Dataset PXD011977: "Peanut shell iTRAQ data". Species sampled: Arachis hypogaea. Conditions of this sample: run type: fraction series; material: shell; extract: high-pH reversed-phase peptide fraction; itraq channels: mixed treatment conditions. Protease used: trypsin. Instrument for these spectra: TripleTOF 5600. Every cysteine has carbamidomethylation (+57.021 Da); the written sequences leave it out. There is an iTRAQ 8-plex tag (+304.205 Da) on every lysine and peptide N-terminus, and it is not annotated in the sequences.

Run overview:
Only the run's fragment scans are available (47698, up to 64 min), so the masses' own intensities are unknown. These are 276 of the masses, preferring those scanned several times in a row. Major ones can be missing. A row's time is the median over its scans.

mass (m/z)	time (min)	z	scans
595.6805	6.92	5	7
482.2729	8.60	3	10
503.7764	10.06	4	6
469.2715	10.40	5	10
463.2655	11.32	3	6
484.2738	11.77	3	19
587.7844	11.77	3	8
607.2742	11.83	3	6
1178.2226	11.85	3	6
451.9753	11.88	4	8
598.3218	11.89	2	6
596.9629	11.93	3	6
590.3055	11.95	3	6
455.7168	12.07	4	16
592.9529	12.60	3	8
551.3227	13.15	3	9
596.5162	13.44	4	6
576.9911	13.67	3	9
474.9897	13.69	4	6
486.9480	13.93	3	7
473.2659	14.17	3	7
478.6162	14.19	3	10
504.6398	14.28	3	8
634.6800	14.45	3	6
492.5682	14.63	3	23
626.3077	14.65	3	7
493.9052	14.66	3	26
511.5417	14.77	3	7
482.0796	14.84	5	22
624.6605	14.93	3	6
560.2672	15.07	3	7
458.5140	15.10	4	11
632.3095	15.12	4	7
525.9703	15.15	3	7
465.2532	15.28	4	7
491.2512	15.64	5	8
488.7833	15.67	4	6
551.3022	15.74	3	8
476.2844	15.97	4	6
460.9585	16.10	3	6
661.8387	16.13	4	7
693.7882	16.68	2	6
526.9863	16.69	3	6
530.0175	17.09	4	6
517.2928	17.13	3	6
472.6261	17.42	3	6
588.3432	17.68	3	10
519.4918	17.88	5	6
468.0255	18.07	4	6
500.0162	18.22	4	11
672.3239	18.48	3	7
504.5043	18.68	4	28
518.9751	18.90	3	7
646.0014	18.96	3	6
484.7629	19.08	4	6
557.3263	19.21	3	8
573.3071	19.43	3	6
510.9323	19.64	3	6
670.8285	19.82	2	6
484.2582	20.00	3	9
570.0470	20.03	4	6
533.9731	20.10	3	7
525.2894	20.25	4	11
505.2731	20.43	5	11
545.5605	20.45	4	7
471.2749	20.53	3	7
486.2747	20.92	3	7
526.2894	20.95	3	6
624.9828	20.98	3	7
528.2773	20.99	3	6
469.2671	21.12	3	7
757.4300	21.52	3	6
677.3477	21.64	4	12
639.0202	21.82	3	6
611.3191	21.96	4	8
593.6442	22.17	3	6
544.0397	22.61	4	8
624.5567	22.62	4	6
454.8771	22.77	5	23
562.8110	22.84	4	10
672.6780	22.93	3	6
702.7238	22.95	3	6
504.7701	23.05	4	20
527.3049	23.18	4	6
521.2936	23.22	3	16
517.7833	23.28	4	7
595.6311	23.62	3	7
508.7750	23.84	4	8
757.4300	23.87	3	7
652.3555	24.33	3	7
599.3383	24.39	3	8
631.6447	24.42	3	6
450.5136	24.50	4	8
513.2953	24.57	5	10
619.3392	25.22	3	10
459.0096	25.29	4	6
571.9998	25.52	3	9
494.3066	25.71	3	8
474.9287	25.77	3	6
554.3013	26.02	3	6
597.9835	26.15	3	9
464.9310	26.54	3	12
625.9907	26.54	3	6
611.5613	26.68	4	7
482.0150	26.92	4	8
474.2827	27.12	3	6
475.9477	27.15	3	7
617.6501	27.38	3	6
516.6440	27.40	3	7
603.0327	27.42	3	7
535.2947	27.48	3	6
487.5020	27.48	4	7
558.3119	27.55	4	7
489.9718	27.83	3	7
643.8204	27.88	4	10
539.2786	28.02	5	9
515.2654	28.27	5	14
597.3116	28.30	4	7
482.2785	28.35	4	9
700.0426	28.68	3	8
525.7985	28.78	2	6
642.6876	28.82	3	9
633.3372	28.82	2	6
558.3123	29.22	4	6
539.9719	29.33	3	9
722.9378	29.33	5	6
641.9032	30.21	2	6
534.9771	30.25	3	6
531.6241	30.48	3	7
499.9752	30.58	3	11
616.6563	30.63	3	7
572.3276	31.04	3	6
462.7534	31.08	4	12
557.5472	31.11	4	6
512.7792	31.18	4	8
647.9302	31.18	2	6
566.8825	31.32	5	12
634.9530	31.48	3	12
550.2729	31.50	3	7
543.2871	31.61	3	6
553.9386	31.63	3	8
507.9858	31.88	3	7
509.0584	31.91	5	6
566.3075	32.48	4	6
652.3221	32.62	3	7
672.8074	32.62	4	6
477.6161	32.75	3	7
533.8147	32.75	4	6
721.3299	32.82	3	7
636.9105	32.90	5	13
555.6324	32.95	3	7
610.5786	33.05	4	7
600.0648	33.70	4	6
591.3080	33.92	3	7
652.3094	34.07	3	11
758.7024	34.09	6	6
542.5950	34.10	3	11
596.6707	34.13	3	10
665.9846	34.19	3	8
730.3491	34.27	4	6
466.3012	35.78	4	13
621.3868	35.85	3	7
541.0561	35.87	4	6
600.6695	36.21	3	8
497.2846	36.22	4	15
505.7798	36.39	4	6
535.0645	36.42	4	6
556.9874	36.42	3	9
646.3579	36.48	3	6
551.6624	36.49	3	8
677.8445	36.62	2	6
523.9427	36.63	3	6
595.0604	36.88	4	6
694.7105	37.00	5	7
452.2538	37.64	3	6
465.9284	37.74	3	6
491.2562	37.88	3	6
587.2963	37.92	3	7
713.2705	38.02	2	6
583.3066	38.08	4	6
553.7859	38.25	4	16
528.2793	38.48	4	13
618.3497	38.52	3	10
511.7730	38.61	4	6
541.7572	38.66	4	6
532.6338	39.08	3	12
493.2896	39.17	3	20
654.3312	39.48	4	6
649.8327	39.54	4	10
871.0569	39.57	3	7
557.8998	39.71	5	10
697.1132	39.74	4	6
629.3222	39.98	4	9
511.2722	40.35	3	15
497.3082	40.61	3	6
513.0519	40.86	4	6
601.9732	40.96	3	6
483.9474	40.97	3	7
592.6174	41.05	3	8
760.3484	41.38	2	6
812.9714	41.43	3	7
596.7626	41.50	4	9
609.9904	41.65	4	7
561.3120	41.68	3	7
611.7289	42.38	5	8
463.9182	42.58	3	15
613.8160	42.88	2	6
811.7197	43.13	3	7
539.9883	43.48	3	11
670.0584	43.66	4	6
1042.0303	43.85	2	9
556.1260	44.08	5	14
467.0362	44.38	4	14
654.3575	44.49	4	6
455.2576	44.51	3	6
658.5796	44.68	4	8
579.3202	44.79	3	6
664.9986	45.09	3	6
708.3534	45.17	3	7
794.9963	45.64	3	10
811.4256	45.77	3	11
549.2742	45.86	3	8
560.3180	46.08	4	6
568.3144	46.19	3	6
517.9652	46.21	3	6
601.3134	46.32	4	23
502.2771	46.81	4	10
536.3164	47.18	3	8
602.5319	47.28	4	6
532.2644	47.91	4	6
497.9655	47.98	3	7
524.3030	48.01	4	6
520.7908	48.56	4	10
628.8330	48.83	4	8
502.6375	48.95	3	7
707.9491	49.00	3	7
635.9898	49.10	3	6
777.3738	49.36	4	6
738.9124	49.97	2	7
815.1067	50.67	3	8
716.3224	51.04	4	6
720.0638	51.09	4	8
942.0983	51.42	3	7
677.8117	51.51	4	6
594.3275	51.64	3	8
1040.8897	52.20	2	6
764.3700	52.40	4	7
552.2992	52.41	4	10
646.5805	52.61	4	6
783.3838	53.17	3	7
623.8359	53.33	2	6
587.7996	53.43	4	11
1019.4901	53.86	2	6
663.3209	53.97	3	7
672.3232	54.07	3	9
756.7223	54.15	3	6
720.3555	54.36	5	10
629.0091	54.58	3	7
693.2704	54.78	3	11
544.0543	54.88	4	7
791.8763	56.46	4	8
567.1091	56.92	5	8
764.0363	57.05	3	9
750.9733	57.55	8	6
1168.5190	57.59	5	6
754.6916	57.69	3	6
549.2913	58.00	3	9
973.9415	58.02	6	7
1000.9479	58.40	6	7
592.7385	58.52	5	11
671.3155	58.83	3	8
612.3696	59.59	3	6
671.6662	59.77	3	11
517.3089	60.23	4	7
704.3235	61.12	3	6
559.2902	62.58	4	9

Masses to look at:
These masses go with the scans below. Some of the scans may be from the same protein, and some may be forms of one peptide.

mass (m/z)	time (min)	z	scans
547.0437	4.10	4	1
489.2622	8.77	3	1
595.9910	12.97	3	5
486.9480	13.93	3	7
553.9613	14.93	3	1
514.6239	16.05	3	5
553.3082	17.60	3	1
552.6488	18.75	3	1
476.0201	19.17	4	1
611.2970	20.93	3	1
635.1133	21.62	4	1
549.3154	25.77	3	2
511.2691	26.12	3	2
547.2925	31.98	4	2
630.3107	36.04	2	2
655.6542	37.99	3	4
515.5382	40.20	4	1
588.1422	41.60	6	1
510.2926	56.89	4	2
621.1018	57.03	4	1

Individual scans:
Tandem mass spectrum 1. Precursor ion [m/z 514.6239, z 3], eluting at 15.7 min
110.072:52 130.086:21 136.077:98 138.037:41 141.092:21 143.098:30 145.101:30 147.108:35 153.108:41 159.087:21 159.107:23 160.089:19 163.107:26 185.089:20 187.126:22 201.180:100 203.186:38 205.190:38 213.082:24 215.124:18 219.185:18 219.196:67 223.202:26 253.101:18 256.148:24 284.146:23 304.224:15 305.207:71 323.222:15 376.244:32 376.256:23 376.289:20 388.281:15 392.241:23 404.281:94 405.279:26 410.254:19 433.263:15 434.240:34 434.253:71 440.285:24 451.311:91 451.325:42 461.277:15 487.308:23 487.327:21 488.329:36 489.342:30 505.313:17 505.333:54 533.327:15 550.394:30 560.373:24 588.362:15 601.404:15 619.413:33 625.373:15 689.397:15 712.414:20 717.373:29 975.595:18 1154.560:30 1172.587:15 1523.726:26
Peptide: EPWLSSSK, probability 90%
Protein: ATP citrate synthase (Ahy_A05g025243, A0A445D8E6)
Fragment ions: 451.325 y1, 625.373 y3, 712.414 y4, 434.253 b1, 717.373 b3, 689.397 a3, 305.207 cleaved tag

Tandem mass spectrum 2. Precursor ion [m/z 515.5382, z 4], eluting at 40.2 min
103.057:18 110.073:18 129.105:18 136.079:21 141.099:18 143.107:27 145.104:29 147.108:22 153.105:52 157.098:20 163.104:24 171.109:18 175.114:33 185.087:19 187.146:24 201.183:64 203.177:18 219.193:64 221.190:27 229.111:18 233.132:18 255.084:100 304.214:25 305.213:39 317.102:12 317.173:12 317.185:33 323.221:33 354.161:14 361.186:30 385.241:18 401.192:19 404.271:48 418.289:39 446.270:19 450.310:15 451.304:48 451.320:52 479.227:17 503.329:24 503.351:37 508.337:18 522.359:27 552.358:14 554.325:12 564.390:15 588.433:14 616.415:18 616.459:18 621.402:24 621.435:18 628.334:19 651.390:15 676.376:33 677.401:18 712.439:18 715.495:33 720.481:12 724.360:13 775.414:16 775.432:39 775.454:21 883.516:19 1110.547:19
Peptide: VVLVFSPACMEAK, probability 95%
Protein: J domain-containing protein (Ahy_A06g025865, A0A445CIW4)
Fragment ions: 451.320 y1, 522.359 y2, 651.390 y3, 1110.547 y7, 404.271 b1, 503.351 b2, 616.415 b3, 715.495 b4, 317.185 y3-18(2+), 588.433 a3, 305.213 cleaved tag

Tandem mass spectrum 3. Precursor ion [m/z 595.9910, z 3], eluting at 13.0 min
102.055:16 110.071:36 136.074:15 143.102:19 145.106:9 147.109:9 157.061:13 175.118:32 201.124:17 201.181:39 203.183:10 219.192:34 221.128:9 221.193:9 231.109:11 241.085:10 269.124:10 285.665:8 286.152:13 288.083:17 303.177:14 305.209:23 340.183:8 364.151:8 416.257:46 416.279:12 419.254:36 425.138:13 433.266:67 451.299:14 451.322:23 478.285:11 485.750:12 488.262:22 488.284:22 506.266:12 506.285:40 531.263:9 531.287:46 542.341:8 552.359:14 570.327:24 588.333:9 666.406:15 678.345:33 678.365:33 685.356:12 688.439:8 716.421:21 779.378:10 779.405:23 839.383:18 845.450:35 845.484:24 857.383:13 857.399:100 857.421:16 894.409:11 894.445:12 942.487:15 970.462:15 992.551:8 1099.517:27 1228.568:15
Peptide: NSPLEFQNTK, probability 99%
Protein: 33 kDa subunit of oxygen evolving system of photosystem II (Ahy_A07g031238, A0A445C3D7)
Fragment ions: 451.322 y1, 552.359 y2, 666.406 y3, 419.254 b1, 506.285 b2, 716.421 b4, 845.450 b5, 992.551 b6, 488.284 b2-18, 478.285 a2, 102.055 imm. E, 305.209 cleaved tag

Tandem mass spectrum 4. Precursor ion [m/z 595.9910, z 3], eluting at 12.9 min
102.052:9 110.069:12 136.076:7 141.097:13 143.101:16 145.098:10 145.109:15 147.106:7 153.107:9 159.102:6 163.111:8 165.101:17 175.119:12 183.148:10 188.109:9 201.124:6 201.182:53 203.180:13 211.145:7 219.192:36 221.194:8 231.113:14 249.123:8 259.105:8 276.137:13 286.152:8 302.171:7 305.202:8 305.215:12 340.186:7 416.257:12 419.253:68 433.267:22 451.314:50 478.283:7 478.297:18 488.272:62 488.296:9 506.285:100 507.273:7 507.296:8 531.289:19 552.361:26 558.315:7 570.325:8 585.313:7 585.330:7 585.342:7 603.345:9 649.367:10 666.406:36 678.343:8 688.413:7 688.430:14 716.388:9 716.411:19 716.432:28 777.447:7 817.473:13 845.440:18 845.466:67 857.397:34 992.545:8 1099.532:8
The same precursor as scan 3 and at about the same time. Shared peaks include scan 3's b1, b2, b4, b5, b6, y1, y2 and y3.
Peptide: NSPLEFQNTK, probability 99%
Protein: 33 kDa subunit of oxygen evolving system of photosystem II (Ahy_A07g031238, A0A445C3D7)
Fragment ions: 451.314 y1, 552.361 y2, 666.406 y3, 419.253 b1, 506.285 b2, 603.345 b3, 716.432 b4, 845.466 b5, 992.545 b6, 649.367 y3-17, 777.447 y4-17, 488.272 b2-18, 585.330 b3-18, 478.297 a2, 688.430 a4, 817.473 a5, 183.148 int. PL-28, 211.145 int. PL, 276.137 int. FQ, 340.186 int. PLE, 102.052 imm. E, 305.215 cleaved tag, 507.296 b2+i

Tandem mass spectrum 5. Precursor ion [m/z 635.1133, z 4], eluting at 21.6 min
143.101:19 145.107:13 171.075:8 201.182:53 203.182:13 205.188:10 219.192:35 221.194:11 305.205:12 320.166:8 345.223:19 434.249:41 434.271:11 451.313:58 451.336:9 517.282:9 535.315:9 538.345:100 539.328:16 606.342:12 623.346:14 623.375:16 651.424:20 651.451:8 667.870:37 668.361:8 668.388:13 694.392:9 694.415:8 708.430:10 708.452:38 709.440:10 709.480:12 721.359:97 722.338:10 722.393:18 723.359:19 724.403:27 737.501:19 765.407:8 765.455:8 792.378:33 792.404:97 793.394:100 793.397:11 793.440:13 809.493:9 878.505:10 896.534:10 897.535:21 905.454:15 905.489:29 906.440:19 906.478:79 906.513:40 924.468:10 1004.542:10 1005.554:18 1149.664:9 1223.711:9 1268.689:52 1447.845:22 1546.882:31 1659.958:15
Peptide: KPAEDGQLVILAAGDK, probability 99%
Protein: Glyoxylate/succinic semialdehyde reductase (Ahy_A02g009788, A0A445EID0)
Fragment ions: 451.313 y1, 623.375 y3, 694.392 y4, 765.455 y5, 878.505 y6, 737.501 b1, 1149.664 b5, 667.870 b7(2+), 1447.845 b8, 724.403 b8(2+), 1546.882 b9, 1659.958 b10, 434.271 y1-17, 606.342 y3-17, 305.205 cleaved tag, 668.361 b7(2+)+i
Likely also present: ETADALVSTGLSK (3+, m/z 634.02): 538.345 y2, 651.424 y3, 708.452 y4, 721.359 b4, 809.493 y5, 896.534 y6, 1004.542 b7

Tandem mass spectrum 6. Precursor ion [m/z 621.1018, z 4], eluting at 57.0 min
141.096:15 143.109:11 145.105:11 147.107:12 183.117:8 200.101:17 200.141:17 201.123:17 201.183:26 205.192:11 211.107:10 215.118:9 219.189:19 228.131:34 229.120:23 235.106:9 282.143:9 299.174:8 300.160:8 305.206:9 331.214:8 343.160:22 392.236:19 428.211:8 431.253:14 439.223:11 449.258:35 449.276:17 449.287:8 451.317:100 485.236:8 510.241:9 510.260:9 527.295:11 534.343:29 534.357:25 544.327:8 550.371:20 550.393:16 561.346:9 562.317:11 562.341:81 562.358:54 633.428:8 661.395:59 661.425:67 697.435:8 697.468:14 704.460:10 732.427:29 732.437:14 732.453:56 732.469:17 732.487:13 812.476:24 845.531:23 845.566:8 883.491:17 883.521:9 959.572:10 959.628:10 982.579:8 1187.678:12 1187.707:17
Peptide: SGLVALNLDIAQVADFVK, probability 99%
Protein: a variant or close relative of ATP citrate synthase (Ahy_A05g025243, A0A445D8E6)
Fragment ions: 451.317 y1, 550.393 y2, 697.468 y3, 812.476 y4, 883.521 y5, 982.579 y6, 392.236 b1, 449.258 b2, 562.358 b3, 661.425 b4, 732.453 b5, 845.531 b6, 959.572 b7, 1187.707 b9, 431.253 b2-18, 544.327 b3-18, 534.357 a3, 633.428 a4, 704.460 a5, 299.174 int. ALN, 343.160 int. NLD, 428.211 int. DIAQ

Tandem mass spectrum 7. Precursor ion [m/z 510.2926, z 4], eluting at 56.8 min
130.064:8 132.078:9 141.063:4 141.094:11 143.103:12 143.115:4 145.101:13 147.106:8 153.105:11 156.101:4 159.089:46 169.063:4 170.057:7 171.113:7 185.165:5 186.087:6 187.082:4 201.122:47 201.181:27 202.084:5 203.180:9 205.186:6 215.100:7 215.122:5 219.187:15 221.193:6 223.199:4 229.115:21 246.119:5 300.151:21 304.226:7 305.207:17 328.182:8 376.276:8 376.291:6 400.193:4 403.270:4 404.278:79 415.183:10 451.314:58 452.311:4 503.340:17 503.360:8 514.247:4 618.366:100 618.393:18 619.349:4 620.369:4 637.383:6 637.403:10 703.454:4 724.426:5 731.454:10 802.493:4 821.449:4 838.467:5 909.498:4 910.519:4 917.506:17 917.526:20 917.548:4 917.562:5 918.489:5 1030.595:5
Peptide: VVDLADIVANSWK, probability 99%
Protein: Glyceraldehyde-3-phosphate dehydrogenase (F8UX79)
Fragment ions: 451.314 y1, 637.403 y2, 724.426 y3, 838.467 y4, 909.498 y5, 404.278 b1, 503.340 b2, 618.366 b3, 731.454 b4, 802.493 b5, 917.526 b6, 1030.595 b7, 620.369 y2-17, 821.449 y4-17, 376.291 a1, 703.454 a4, 143.115 int. VA-28, 171.113 int. VA, 186.087 int. AN, 201.122 int. DL-28, 202.084 int. NS, 215.100 int. VD, 229.115 int. DL, 300.151 int. DLA, 328.182 int. VDL, 415.183 int. DLAD, 159.089 imm. W, 305.207 cleaved tag, 452.311 y1+i

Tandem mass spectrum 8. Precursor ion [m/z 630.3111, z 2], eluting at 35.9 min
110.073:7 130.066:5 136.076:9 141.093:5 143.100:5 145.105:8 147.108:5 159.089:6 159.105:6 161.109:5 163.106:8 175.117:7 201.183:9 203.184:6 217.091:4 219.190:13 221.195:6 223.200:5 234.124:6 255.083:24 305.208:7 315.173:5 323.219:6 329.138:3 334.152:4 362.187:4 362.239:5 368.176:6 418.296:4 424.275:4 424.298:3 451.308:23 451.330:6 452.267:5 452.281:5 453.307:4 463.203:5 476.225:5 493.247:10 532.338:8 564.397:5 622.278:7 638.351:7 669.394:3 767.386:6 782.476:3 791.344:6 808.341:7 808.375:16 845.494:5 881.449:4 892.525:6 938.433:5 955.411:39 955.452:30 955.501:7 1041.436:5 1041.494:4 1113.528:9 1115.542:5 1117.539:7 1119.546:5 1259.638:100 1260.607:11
Peptide: FWENFGR, probability 99%
Protein: Histidine kinase/HSP90-like ATPase domain-containing protein (Ahy_B05g076766, A0A444Z3X1)
Fragment ions: 175.117 y1, 493.247 y4, 622.278 y5, 808.375 y6, 452.281 b1, 638.351 b2, 767.386 b3, 881.449 b4, 362.187 y3-17, 476.225 y4-17, 791.344 y6-17, 424.275 a1, 1259.638 precursor, 159.089 imm. W, 305.208 cleaved tag

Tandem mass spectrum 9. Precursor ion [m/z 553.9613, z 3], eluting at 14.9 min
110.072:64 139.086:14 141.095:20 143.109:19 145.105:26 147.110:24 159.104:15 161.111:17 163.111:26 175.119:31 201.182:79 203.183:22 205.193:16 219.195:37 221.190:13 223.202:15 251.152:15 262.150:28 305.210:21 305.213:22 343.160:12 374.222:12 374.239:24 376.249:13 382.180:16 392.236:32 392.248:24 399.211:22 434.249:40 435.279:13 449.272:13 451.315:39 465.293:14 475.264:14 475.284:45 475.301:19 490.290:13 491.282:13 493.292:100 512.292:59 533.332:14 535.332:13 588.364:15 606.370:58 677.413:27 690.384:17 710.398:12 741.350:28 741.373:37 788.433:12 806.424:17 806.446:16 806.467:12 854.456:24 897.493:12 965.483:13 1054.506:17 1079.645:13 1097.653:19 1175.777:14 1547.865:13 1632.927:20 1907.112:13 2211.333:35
Peptide: STIAELNDLHSR, probability 99%
Protein: WIT1/2 N-terminal helical bundle domain-containing protein (Ahy_A03g016214, A0A445E2K3)
Fragment ions: 175.119 y1, 262.150 y2, 399.211 y3, 512.292 y4, 741.373 y6, 854.456 y7, 1054.506 y9, 392.248 b1, 493.292 b2, 606.370 b3, 677.413 b4, 806.446 b5, 382.180 y3-17, 965.483 y8-18, 475.284 b2-18, 588.364 b3-18, 788.433 b5-18, 465.293 a2, 251.152 int. LH, 343.160 int. LND, 110.072 imm. H, 305.213 cleaved tag

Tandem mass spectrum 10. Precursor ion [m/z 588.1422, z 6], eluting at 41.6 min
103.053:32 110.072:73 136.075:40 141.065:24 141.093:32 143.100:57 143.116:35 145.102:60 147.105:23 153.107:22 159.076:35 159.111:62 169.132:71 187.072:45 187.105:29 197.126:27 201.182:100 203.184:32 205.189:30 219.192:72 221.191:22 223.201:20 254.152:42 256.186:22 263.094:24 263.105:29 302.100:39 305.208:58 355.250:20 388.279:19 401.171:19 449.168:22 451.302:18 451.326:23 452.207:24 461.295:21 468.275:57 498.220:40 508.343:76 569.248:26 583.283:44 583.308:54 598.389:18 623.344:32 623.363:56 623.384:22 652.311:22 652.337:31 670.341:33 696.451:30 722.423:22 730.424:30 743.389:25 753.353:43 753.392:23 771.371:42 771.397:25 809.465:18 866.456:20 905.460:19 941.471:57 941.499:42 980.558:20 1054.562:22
Peptide: YDSTLGIFDADVKPVGEDAISVDGK, probability 90%
Protein: Glyceraldehyde-3-phosphate dehydrogenase (F8UX79)
Fragment ions: 451.326 y1, 508.343 y2, 623.363 y3, 722.423 y4, 809.465 y5, 468.275 b1, 583.308 b2, 670.341 b3, 771.371 b4, 941.499 b6, 1054.562 b7, 652.337 b3-18, 753.353 b4-18, 866.456 b5-18, 743.389 a4, 254.152 int. PVG, 302.100 int. DAD, 401.171 int. DADV, 449.168 int. FDAD, 498.220 int. PVGED, 569.248 int. PVGEDA, 136.075 imm. Y, 305.208 cleaved tag

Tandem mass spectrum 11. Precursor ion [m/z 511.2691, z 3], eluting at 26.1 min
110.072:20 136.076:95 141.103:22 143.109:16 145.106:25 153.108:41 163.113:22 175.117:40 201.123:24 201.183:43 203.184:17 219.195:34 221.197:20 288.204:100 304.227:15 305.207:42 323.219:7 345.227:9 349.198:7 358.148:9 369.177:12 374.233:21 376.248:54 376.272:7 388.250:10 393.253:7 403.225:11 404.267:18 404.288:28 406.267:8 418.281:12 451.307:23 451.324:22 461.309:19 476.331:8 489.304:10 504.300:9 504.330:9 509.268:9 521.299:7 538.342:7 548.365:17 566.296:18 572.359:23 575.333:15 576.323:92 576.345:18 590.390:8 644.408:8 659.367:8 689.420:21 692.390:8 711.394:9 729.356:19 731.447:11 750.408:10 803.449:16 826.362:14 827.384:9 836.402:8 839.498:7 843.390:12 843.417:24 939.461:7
Peptide: VGDINYYDIR, probability 99%
Protein: Carboxypeptidase (Ahy_B09g098868, A0A444XSB2)
Fragment ions: 175.117 y1, 288.204 y2, 403.225 y3, 566.296 y4, 729.356 y5, 843.390 y6, 404.288 b1, 461.309 b2, 576.323 b3, 689.420 b4, 803.449 b5, 826.362 y6-17, 939.461 y7-17, 376.272 a1, 136.076 imm. Y, 305.207 cleaved tag

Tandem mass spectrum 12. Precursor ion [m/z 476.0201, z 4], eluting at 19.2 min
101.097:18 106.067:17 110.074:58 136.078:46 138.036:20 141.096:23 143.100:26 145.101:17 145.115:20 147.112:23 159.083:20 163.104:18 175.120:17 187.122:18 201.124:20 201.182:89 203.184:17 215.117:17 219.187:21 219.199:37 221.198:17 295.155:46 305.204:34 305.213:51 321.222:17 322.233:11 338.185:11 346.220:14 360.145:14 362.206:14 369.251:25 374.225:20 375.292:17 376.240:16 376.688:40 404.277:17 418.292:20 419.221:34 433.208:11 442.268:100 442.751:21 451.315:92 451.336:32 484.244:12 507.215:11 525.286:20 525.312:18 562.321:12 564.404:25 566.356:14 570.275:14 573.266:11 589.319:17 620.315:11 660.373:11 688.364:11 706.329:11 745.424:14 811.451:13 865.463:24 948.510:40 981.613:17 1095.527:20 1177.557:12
Peptide: HM[Oxidation]YLTEEILK, probability 99%
Protein: Stilbene synthase 1 (P20178)
Fragment ions: 451.315 y1, 564.404 y2, 442.268 b1, 589.319 b2, 295.155 b2(2+), 376.688 b3(2+), 865.463 b4, 1095.527 b6, 566.356 y7-18(2+), 525.312 b2-64, 688.364 b3-64, 948.510 b5-18, 360.145 int. TEE, 110.074 imm. H, 136.078 imm. Y, 305.213 cleaved tag

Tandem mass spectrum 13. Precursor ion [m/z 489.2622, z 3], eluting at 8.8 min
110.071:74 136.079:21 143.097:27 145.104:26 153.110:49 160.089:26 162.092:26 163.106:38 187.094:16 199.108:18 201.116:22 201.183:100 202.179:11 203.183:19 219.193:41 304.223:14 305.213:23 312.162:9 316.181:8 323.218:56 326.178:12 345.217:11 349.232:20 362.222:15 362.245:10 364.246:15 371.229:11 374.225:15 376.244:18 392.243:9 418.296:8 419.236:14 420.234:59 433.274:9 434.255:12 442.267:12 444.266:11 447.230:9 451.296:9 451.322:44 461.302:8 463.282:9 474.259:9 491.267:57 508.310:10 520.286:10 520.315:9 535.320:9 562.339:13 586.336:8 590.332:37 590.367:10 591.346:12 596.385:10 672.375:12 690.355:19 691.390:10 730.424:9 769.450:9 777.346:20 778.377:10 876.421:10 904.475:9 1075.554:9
Peptide: DAVVSSEEVAR, probability 99%
Protein: Eukaryotic translation initiation factor 4G (Ahy_A06g029968, A0A445CUS7)
Fragment ions: 345.217 y3, 474.259 y4, 777.346 y7, 876.421 y8, 420.234 b1, 491.267 b2, 590.332 b3, 392.243 a1, 463.282 a2, 562.339 a3, 591.346 b3+i

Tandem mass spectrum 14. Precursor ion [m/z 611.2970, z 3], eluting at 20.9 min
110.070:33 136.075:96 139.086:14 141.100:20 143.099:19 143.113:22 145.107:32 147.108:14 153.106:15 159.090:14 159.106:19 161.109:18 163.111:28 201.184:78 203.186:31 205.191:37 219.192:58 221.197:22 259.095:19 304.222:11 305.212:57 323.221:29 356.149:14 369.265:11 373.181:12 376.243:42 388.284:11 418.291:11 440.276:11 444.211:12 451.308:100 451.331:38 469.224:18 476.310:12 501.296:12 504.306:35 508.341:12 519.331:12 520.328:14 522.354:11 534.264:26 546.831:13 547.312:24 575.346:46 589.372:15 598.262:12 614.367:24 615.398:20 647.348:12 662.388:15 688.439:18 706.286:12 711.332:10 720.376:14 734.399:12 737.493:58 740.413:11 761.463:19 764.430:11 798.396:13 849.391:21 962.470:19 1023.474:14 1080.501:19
Peptide: AQALGDSSSLEFM[Oxidation]R, probability 90%
Protein: Histidine kinase/HSP90-like ATPase domain-containing protein (Ahy_B05g076766, A0A444Z3X1)
Fragment ions: 469.224 y3, 598.262 y4, 711.332 y5, 798.396 y6, 376.243 b1, 504.306 b2, 575.346 b3, 688.439 b4, 534.264 y4-64, 647.348 y5-64, 1023.474 y9-64, 1080.501 y10-64, 476.310 a2, 305.212 cleaved tag

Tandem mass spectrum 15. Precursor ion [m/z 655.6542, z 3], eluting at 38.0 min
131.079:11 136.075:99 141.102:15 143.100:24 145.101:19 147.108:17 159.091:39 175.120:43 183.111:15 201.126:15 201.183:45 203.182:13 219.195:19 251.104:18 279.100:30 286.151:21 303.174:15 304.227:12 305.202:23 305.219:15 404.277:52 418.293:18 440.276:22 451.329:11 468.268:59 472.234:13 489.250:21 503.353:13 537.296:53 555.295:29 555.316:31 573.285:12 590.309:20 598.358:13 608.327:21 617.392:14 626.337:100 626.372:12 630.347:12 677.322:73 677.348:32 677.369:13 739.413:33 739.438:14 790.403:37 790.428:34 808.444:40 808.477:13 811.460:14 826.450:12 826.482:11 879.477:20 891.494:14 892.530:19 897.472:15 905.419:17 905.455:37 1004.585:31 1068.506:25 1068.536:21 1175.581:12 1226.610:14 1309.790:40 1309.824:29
Peptide: YSALSAYDLSTWQR, probability 99%
Protein: SMP-30/Gluconolactonase/LRE-like region domain-containing protein (Ahy_B09g096037, A0A444XHY4)
Fragment ions: 175.120 y1, 303.174 y2, 489.250 y3, 590.309 y4, 677.348 y5, 790.428 y6, 905.455 y7, 1068.506 y8, 1226.610 y10, 468.268 b1, 555.316 b2, 626.337 b3, 739.438 b4, 826.450 b5, 897.472 b6, 1175.581 b8, 286.151 y2-17, 472.234 y3-17, 573.285 y4-17, 537.296 b2-18, 608.327 b3-18, 808.444 b5-18, 879.477 b6-18, 440.276 a1, 598.358 a3, 183.111 int. LS-18, 201.126 int. LS, 251.104 int. YD-28, 279.100 int. YD, 136.075 imm. Y, 159.091 imm. W

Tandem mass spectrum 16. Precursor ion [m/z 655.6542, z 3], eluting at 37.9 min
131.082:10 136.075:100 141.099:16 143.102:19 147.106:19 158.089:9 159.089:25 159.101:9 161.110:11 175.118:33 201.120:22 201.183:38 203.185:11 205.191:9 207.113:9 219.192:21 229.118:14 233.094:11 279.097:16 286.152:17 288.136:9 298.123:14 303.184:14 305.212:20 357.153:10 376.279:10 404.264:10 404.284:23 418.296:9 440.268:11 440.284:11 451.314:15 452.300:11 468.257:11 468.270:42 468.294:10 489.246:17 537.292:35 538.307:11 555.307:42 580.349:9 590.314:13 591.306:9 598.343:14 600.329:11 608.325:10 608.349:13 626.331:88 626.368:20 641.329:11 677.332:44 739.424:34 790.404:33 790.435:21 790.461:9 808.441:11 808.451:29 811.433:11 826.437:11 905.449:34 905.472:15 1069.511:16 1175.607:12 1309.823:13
Same precursor as scan 15 and at about the same time. Recurring here: that scan's b5, b8, y1, y3, y4, y5, y6 and y7.
Peptide: YSALSAYDLSTWQR, probability 99%
Protein: SMP-30/Gluconolactonase/LRE-like region domain-containing protein (Ahy_B09g096037, A0A444XHY4)
Fragment ions: 175.118 y1, 303.184 y2, 489.246 y3, 590.314 y4, 677.332 y5, 790.435 y6, 905.449 y7, 468.270 b1, 555.307 b2, 626.331 b3, 739.424 b4, 826.437 b5, 1175.607 b8, 158.089 y1-17, 286.152 y2-17, 537.292 b2-18, 608.325 b3-18, 808.451 b5-18, 440.284 a1, 598.343 a3, 201.120 int. LS, 229.118 int. DL, 279.097 int. YD, 288.136 int. TW, 136.075 imm. Y, 159.089 imm. W, 305.212 cleaved tag

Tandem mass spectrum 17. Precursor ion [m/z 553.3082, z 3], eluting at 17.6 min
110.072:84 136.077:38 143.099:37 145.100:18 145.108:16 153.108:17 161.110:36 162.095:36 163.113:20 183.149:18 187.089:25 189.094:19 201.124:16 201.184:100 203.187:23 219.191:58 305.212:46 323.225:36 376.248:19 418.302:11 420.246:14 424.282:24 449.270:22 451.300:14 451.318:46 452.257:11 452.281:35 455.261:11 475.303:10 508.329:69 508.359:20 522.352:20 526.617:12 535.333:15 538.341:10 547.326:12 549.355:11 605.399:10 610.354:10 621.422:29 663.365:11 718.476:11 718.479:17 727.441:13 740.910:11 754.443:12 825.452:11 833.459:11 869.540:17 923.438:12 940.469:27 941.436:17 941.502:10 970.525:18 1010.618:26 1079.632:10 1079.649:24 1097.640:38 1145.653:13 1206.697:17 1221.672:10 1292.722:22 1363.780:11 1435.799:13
Peptide: FTGTNDPLGK, probability 99%
Protein: NAD(P)-binding domain-containing protein (Ahy_A03g010360, A0A445DLX2)
Fragment ions: 451.318 y1, 621.422 y3, 718.476 y4, 452.281 b1, 610.354 b3, 825.452 b5, 940.469 b6, 923.438 b6-17, 424.282 a1, 305.212 cleaved tag

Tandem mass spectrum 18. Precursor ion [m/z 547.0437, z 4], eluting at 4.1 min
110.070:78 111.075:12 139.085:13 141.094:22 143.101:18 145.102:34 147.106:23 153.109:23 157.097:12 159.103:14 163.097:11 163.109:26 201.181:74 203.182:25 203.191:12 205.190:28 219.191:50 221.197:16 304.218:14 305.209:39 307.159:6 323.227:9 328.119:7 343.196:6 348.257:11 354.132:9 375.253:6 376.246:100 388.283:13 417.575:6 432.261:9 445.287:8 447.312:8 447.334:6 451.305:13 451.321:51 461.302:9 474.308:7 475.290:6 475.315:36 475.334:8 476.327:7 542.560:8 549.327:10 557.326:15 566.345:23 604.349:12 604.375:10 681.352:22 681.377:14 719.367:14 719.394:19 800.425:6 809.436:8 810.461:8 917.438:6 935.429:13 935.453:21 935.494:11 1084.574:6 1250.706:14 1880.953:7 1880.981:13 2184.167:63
Peptide: AVEDTDHKDDK, probability 99%
Protein: WIT1/2 N-terminal helical bundle domain-containing protein (Ahy_A03g016214, A0A445E2K3)
Fragment ions: 451.321 y1, 566.345 y2, 681.377 y3, 557.326 y4(2+), 1250.706 y5, 417.575 y5(3+), 376.246 b1, 475.315 b2, 604.349 b3, 719.394 b4, 935.453 b6, 549.327 y2-17, 917.438 b6-18, 348.257 a1, 447.334 a2, 542.560 precursor-18(4+), 354.132 int. TDH, 110.070 imm. H, 305.209 cleaved tag, 111.075 imm. H+i, 476.327 b2+i

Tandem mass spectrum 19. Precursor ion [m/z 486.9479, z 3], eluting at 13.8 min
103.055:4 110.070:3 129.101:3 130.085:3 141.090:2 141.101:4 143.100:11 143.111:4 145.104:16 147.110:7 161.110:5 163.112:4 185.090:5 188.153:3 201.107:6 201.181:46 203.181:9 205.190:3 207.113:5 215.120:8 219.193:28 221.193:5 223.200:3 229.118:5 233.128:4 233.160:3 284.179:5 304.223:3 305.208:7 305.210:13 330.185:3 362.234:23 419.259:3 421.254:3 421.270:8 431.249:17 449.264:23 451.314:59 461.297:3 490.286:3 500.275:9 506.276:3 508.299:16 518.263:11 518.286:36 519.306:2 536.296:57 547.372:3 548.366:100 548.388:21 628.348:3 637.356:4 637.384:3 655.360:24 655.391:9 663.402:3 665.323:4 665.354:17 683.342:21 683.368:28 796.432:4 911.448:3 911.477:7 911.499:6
Peptide: GSSFLDPK, probability 99%
Protein: 33 kDa subunit of oxygen evolving system of photosystem II (Ahy_A07g031238, A0A445C3D7)
Fragment ions: 451.314 y1, 548.366 y2, 663.402 y3, 362.234 b1, 449.264 b2, 536.296 b3, 683.368 b4, 796.432 b5, 911.477 b6, 431.249 b2-18, 518.286 b3-18, 665.354 b4-18, 421.270 a2, 508.299 a3, 655.360 a4, 229.118 int. LD, 305.210 cleaved tag

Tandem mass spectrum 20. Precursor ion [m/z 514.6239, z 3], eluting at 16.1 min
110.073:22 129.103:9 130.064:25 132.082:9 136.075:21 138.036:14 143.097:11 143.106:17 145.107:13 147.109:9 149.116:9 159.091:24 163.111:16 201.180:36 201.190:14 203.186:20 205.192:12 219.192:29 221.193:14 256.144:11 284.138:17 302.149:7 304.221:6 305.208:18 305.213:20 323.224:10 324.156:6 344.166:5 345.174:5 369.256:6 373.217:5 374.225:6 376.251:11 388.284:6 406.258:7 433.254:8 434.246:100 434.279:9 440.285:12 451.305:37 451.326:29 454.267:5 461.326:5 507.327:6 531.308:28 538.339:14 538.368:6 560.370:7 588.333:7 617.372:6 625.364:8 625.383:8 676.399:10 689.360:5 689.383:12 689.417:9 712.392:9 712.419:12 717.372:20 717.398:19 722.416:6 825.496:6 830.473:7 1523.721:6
Same precursor as scan 1 and at about the same time. Recurring here: that scan's b1, y1, y3 and y4.
Peptide: EPWLSSSK, probability 99%
Protein: ATP citrate synthase (Ahy_A05g025243, A0A445D8E6)
Fragment ions: 451.326 y1, 538.339 y2, 625.383 y3, 712.419 y4, 825.496 y5, 434.246 b1, 531.308 b2, 717.398 b3, 830.473 b4, 434.279 y1-17, 406.258 a1, 689.383 a3, 159.091 imm. W, 305.213 cleaved tag

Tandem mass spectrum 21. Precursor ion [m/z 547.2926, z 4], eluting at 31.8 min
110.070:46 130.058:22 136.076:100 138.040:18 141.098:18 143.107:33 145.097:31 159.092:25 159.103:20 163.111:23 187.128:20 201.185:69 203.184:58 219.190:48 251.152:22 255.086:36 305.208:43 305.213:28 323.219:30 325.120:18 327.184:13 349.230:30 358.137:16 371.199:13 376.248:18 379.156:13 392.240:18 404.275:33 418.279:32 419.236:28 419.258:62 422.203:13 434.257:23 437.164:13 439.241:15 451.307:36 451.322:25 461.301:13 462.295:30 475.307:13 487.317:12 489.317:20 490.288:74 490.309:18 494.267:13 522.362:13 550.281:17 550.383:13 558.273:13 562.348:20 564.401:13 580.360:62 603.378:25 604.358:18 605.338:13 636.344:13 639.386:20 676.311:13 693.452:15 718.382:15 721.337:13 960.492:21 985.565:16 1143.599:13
Peptide: NALN[Deamidated]NQLQEYLEK, probability 60% or NALNN[Deamidated]QLQEYLEK, probability 25% or NALNNQ[Deamidated]LQEYLEK, probability 5%
Protein: WIT1/2 N-terminal helical bundle domain-containing protein (Ahy_A03g016214, A0A445E2K3)
Fragment ions under the best match: 451.322 y1, 580.360 y2, 693.452 y3, 985.565 y5, 419.258 b1, 490.288 b2, 603.378 b3, 718.382 b4, 960.492 b6, 562.348 y2-18, 605.338 y7-17(2+), 462.295 a2, 358.137 int. N[Deamidated]NQ, 371.199 int. LQE, 136.076 imm. Y, 305.213 cleaved tag

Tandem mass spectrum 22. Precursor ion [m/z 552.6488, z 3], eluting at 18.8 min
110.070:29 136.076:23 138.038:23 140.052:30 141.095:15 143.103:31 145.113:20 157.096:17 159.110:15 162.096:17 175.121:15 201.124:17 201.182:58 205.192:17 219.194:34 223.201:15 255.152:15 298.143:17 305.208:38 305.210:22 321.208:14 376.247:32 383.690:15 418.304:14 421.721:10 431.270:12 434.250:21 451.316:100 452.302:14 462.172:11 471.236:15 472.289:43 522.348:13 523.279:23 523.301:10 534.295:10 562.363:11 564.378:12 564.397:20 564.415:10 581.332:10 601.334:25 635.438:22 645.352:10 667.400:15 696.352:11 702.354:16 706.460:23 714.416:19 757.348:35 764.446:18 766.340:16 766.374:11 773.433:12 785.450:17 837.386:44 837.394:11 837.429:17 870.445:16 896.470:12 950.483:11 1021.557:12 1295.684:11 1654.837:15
Peptide: AM[Oxidation]QDALAALK, probability 99%
Protein: Uncharacterized protein (Ahy_A04g017068, A0A445D9V5)
Fragment ions: 451.316 y1, 564.397 y2, 635.438 y3, 706.460 y4, 376.247 b1, 523.279 b2, 766.374 b4, 837.394 b5, 950.483 b6, 305.210 cleaved tag

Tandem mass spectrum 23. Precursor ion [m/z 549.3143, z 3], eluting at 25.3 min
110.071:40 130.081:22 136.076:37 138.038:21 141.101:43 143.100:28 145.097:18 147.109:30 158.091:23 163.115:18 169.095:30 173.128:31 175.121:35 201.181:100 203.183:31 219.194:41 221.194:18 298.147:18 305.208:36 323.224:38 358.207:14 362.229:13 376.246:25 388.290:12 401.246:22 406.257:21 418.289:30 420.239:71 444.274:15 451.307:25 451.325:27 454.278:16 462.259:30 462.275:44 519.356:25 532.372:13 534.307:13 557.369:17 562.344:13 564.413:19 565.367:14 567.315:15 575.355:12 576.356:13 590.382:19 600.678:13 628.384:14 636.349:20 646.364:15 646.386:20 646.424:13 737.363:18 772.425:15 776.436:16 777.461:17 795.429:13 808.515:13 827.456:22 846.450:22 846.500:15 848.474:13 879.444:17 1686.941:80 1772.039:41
Peptide: DFSTVVEIK, probability 90%
Protein: Diacylglycerol kinase (Ahy_A01g001458, A0A445ENR6)
Fragment ions: 451.325 y1, 564.413 y2, 420.239 b1, 567.315 b2, 636.349 b3-18, 737.363 b4-18, 305.208 cleaved tag

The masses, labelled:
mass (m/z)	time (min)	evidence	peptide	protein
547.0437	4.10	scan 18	AVEDTDHKDDK	WIT1/2 N-terminal helical bundle domain-containing protein (A0A445E2K3)
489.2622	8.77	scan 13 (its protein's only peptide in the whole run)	DAVVSSEEVAR	Eukaryotic translation initiation factor 4G (A0A445CUS7) (rests on one peptide)
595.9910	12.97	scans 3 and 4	NSPLEFQNTK	33 kDa subunit of oxygen evolving system of photosystem II (A0A445C3D7)
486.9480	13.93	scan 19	GSSFLDPK	33 kDa subunit of oxygen evolving system of photosystem II (A0A445C3D7)
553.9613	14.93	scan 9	STIAELNDLHSR	WIT1/2 N-terminal helical bundle domain-containing protein (A0A445E2K3)
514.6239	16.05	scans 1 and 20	EPWLSSSK	ATP citrate synthase (A0A445D8E6)
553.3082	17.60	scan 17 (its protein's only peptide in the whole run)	FTGTNDPLGK	NAD(P)-binding domain-containing protein (A0A445DLX2) (rests on one peptide)
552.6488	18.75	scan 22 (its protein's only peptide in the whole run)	AM[Oxidation]QDALAALK	Uncharacterized protein (A0A445D9V5) (rests on one peptide)
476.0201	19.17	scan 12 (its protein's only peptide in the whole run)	HM[Oxidation]YLTEEILK	Stilbene synthase 1 (P20178) (rests on one peptide)
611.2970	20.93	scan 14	AQALGDSSSLEFM[Oxidation]R	Histidine kinase/HSP90-like ATPase domain-containing protein (A0A444Z3X1)
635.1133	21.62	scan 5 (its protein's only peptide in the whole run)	KPAEDGQLVILAAGDK	Glyoxylate/succinic semialdehyde reductase (A0A445EID0) (rests on one peptide)
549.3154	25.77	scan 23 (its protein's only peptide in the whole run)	DFSTVVEIK	Diacylglycerol kinase (A0A445ENR6) (rests on one peptide)
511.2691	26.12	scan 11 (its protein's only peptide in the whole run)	VGDINYYDIR	Carboxypeptidase (A0A444XSB2) (rests on one peptide)
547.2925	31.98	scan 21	NALN[Deamidated]NQLQEYLEK (site uncertain)	WIT1/2 N-terminal helical bundle domain-containing protein (A0A445E2K3)
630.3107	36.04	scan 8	FWENFGR	Histidine kinase/HSP90-like ATPase domain-containing protein (A0A444Z3X1)
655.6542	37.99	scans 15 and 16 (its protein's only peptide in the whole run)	YSALSAYDLSTWQR	SMP-30/Gluconolactonase/LRE-like region domain-containing protein (A0A444XHY4) (rests on one peptide)
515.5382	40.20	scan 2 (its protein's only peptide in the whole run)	VVLVFSPACMEAK	J domain-containing protein (A0A445CIW4) (rests on one peptide)
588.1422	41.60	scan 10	YDSTLGIFDADVKPVGEDAISVDGK	Glyceraldehyde-3-phosphate dehydrogenase (F8UX79)
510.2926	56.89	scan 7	VVDLADIVANSWK	Glyceraldehyde-3-phosphate dehydrogenase (F8UX79)
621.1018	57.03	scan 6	SGLVALNLDIAQVADFVK	a variant or close relative of ATP citrate synthase (A0A445D8E6)

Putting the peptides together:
- Scans 1, 6 and 20: 2 peptides of ATP citrate synthase (Ahy_A05g025243, A0A445D8E6) or of its close relatives.
- Scans 3, 4 and 19: 2 peptides of 33 kDa subunit of oxygen evolving system of photosystem II (Ahy_A07g031238, A0A445C3D7). These scans cover residues 356-365 and 441-448 of its 536 residues.
- Scans 7 and 10: 2 peptides of Glyceraldehyde-3-phosphate dehydrogenase (F8UX79). These scans cover residues 117-141 and 393-405 of its 405 residues.
- Scans 8 and 14: 2 peptides of Histidine kinase/HSP90-like ATPase domain-containing protein (Ahy_B05g076766, A0A444Z3X1). These scans cover residues 493-499 and 670-683 of its 800 residues.
- Scans 9, 18 and 21: 3 peptides of WIT1/2 N-terminal helical bundle domain-containing protein (Ahy_A03g016214, A0A445E2K3). These scans cover residues 16-26, 544-556 and 916-927 of its 1357 residues.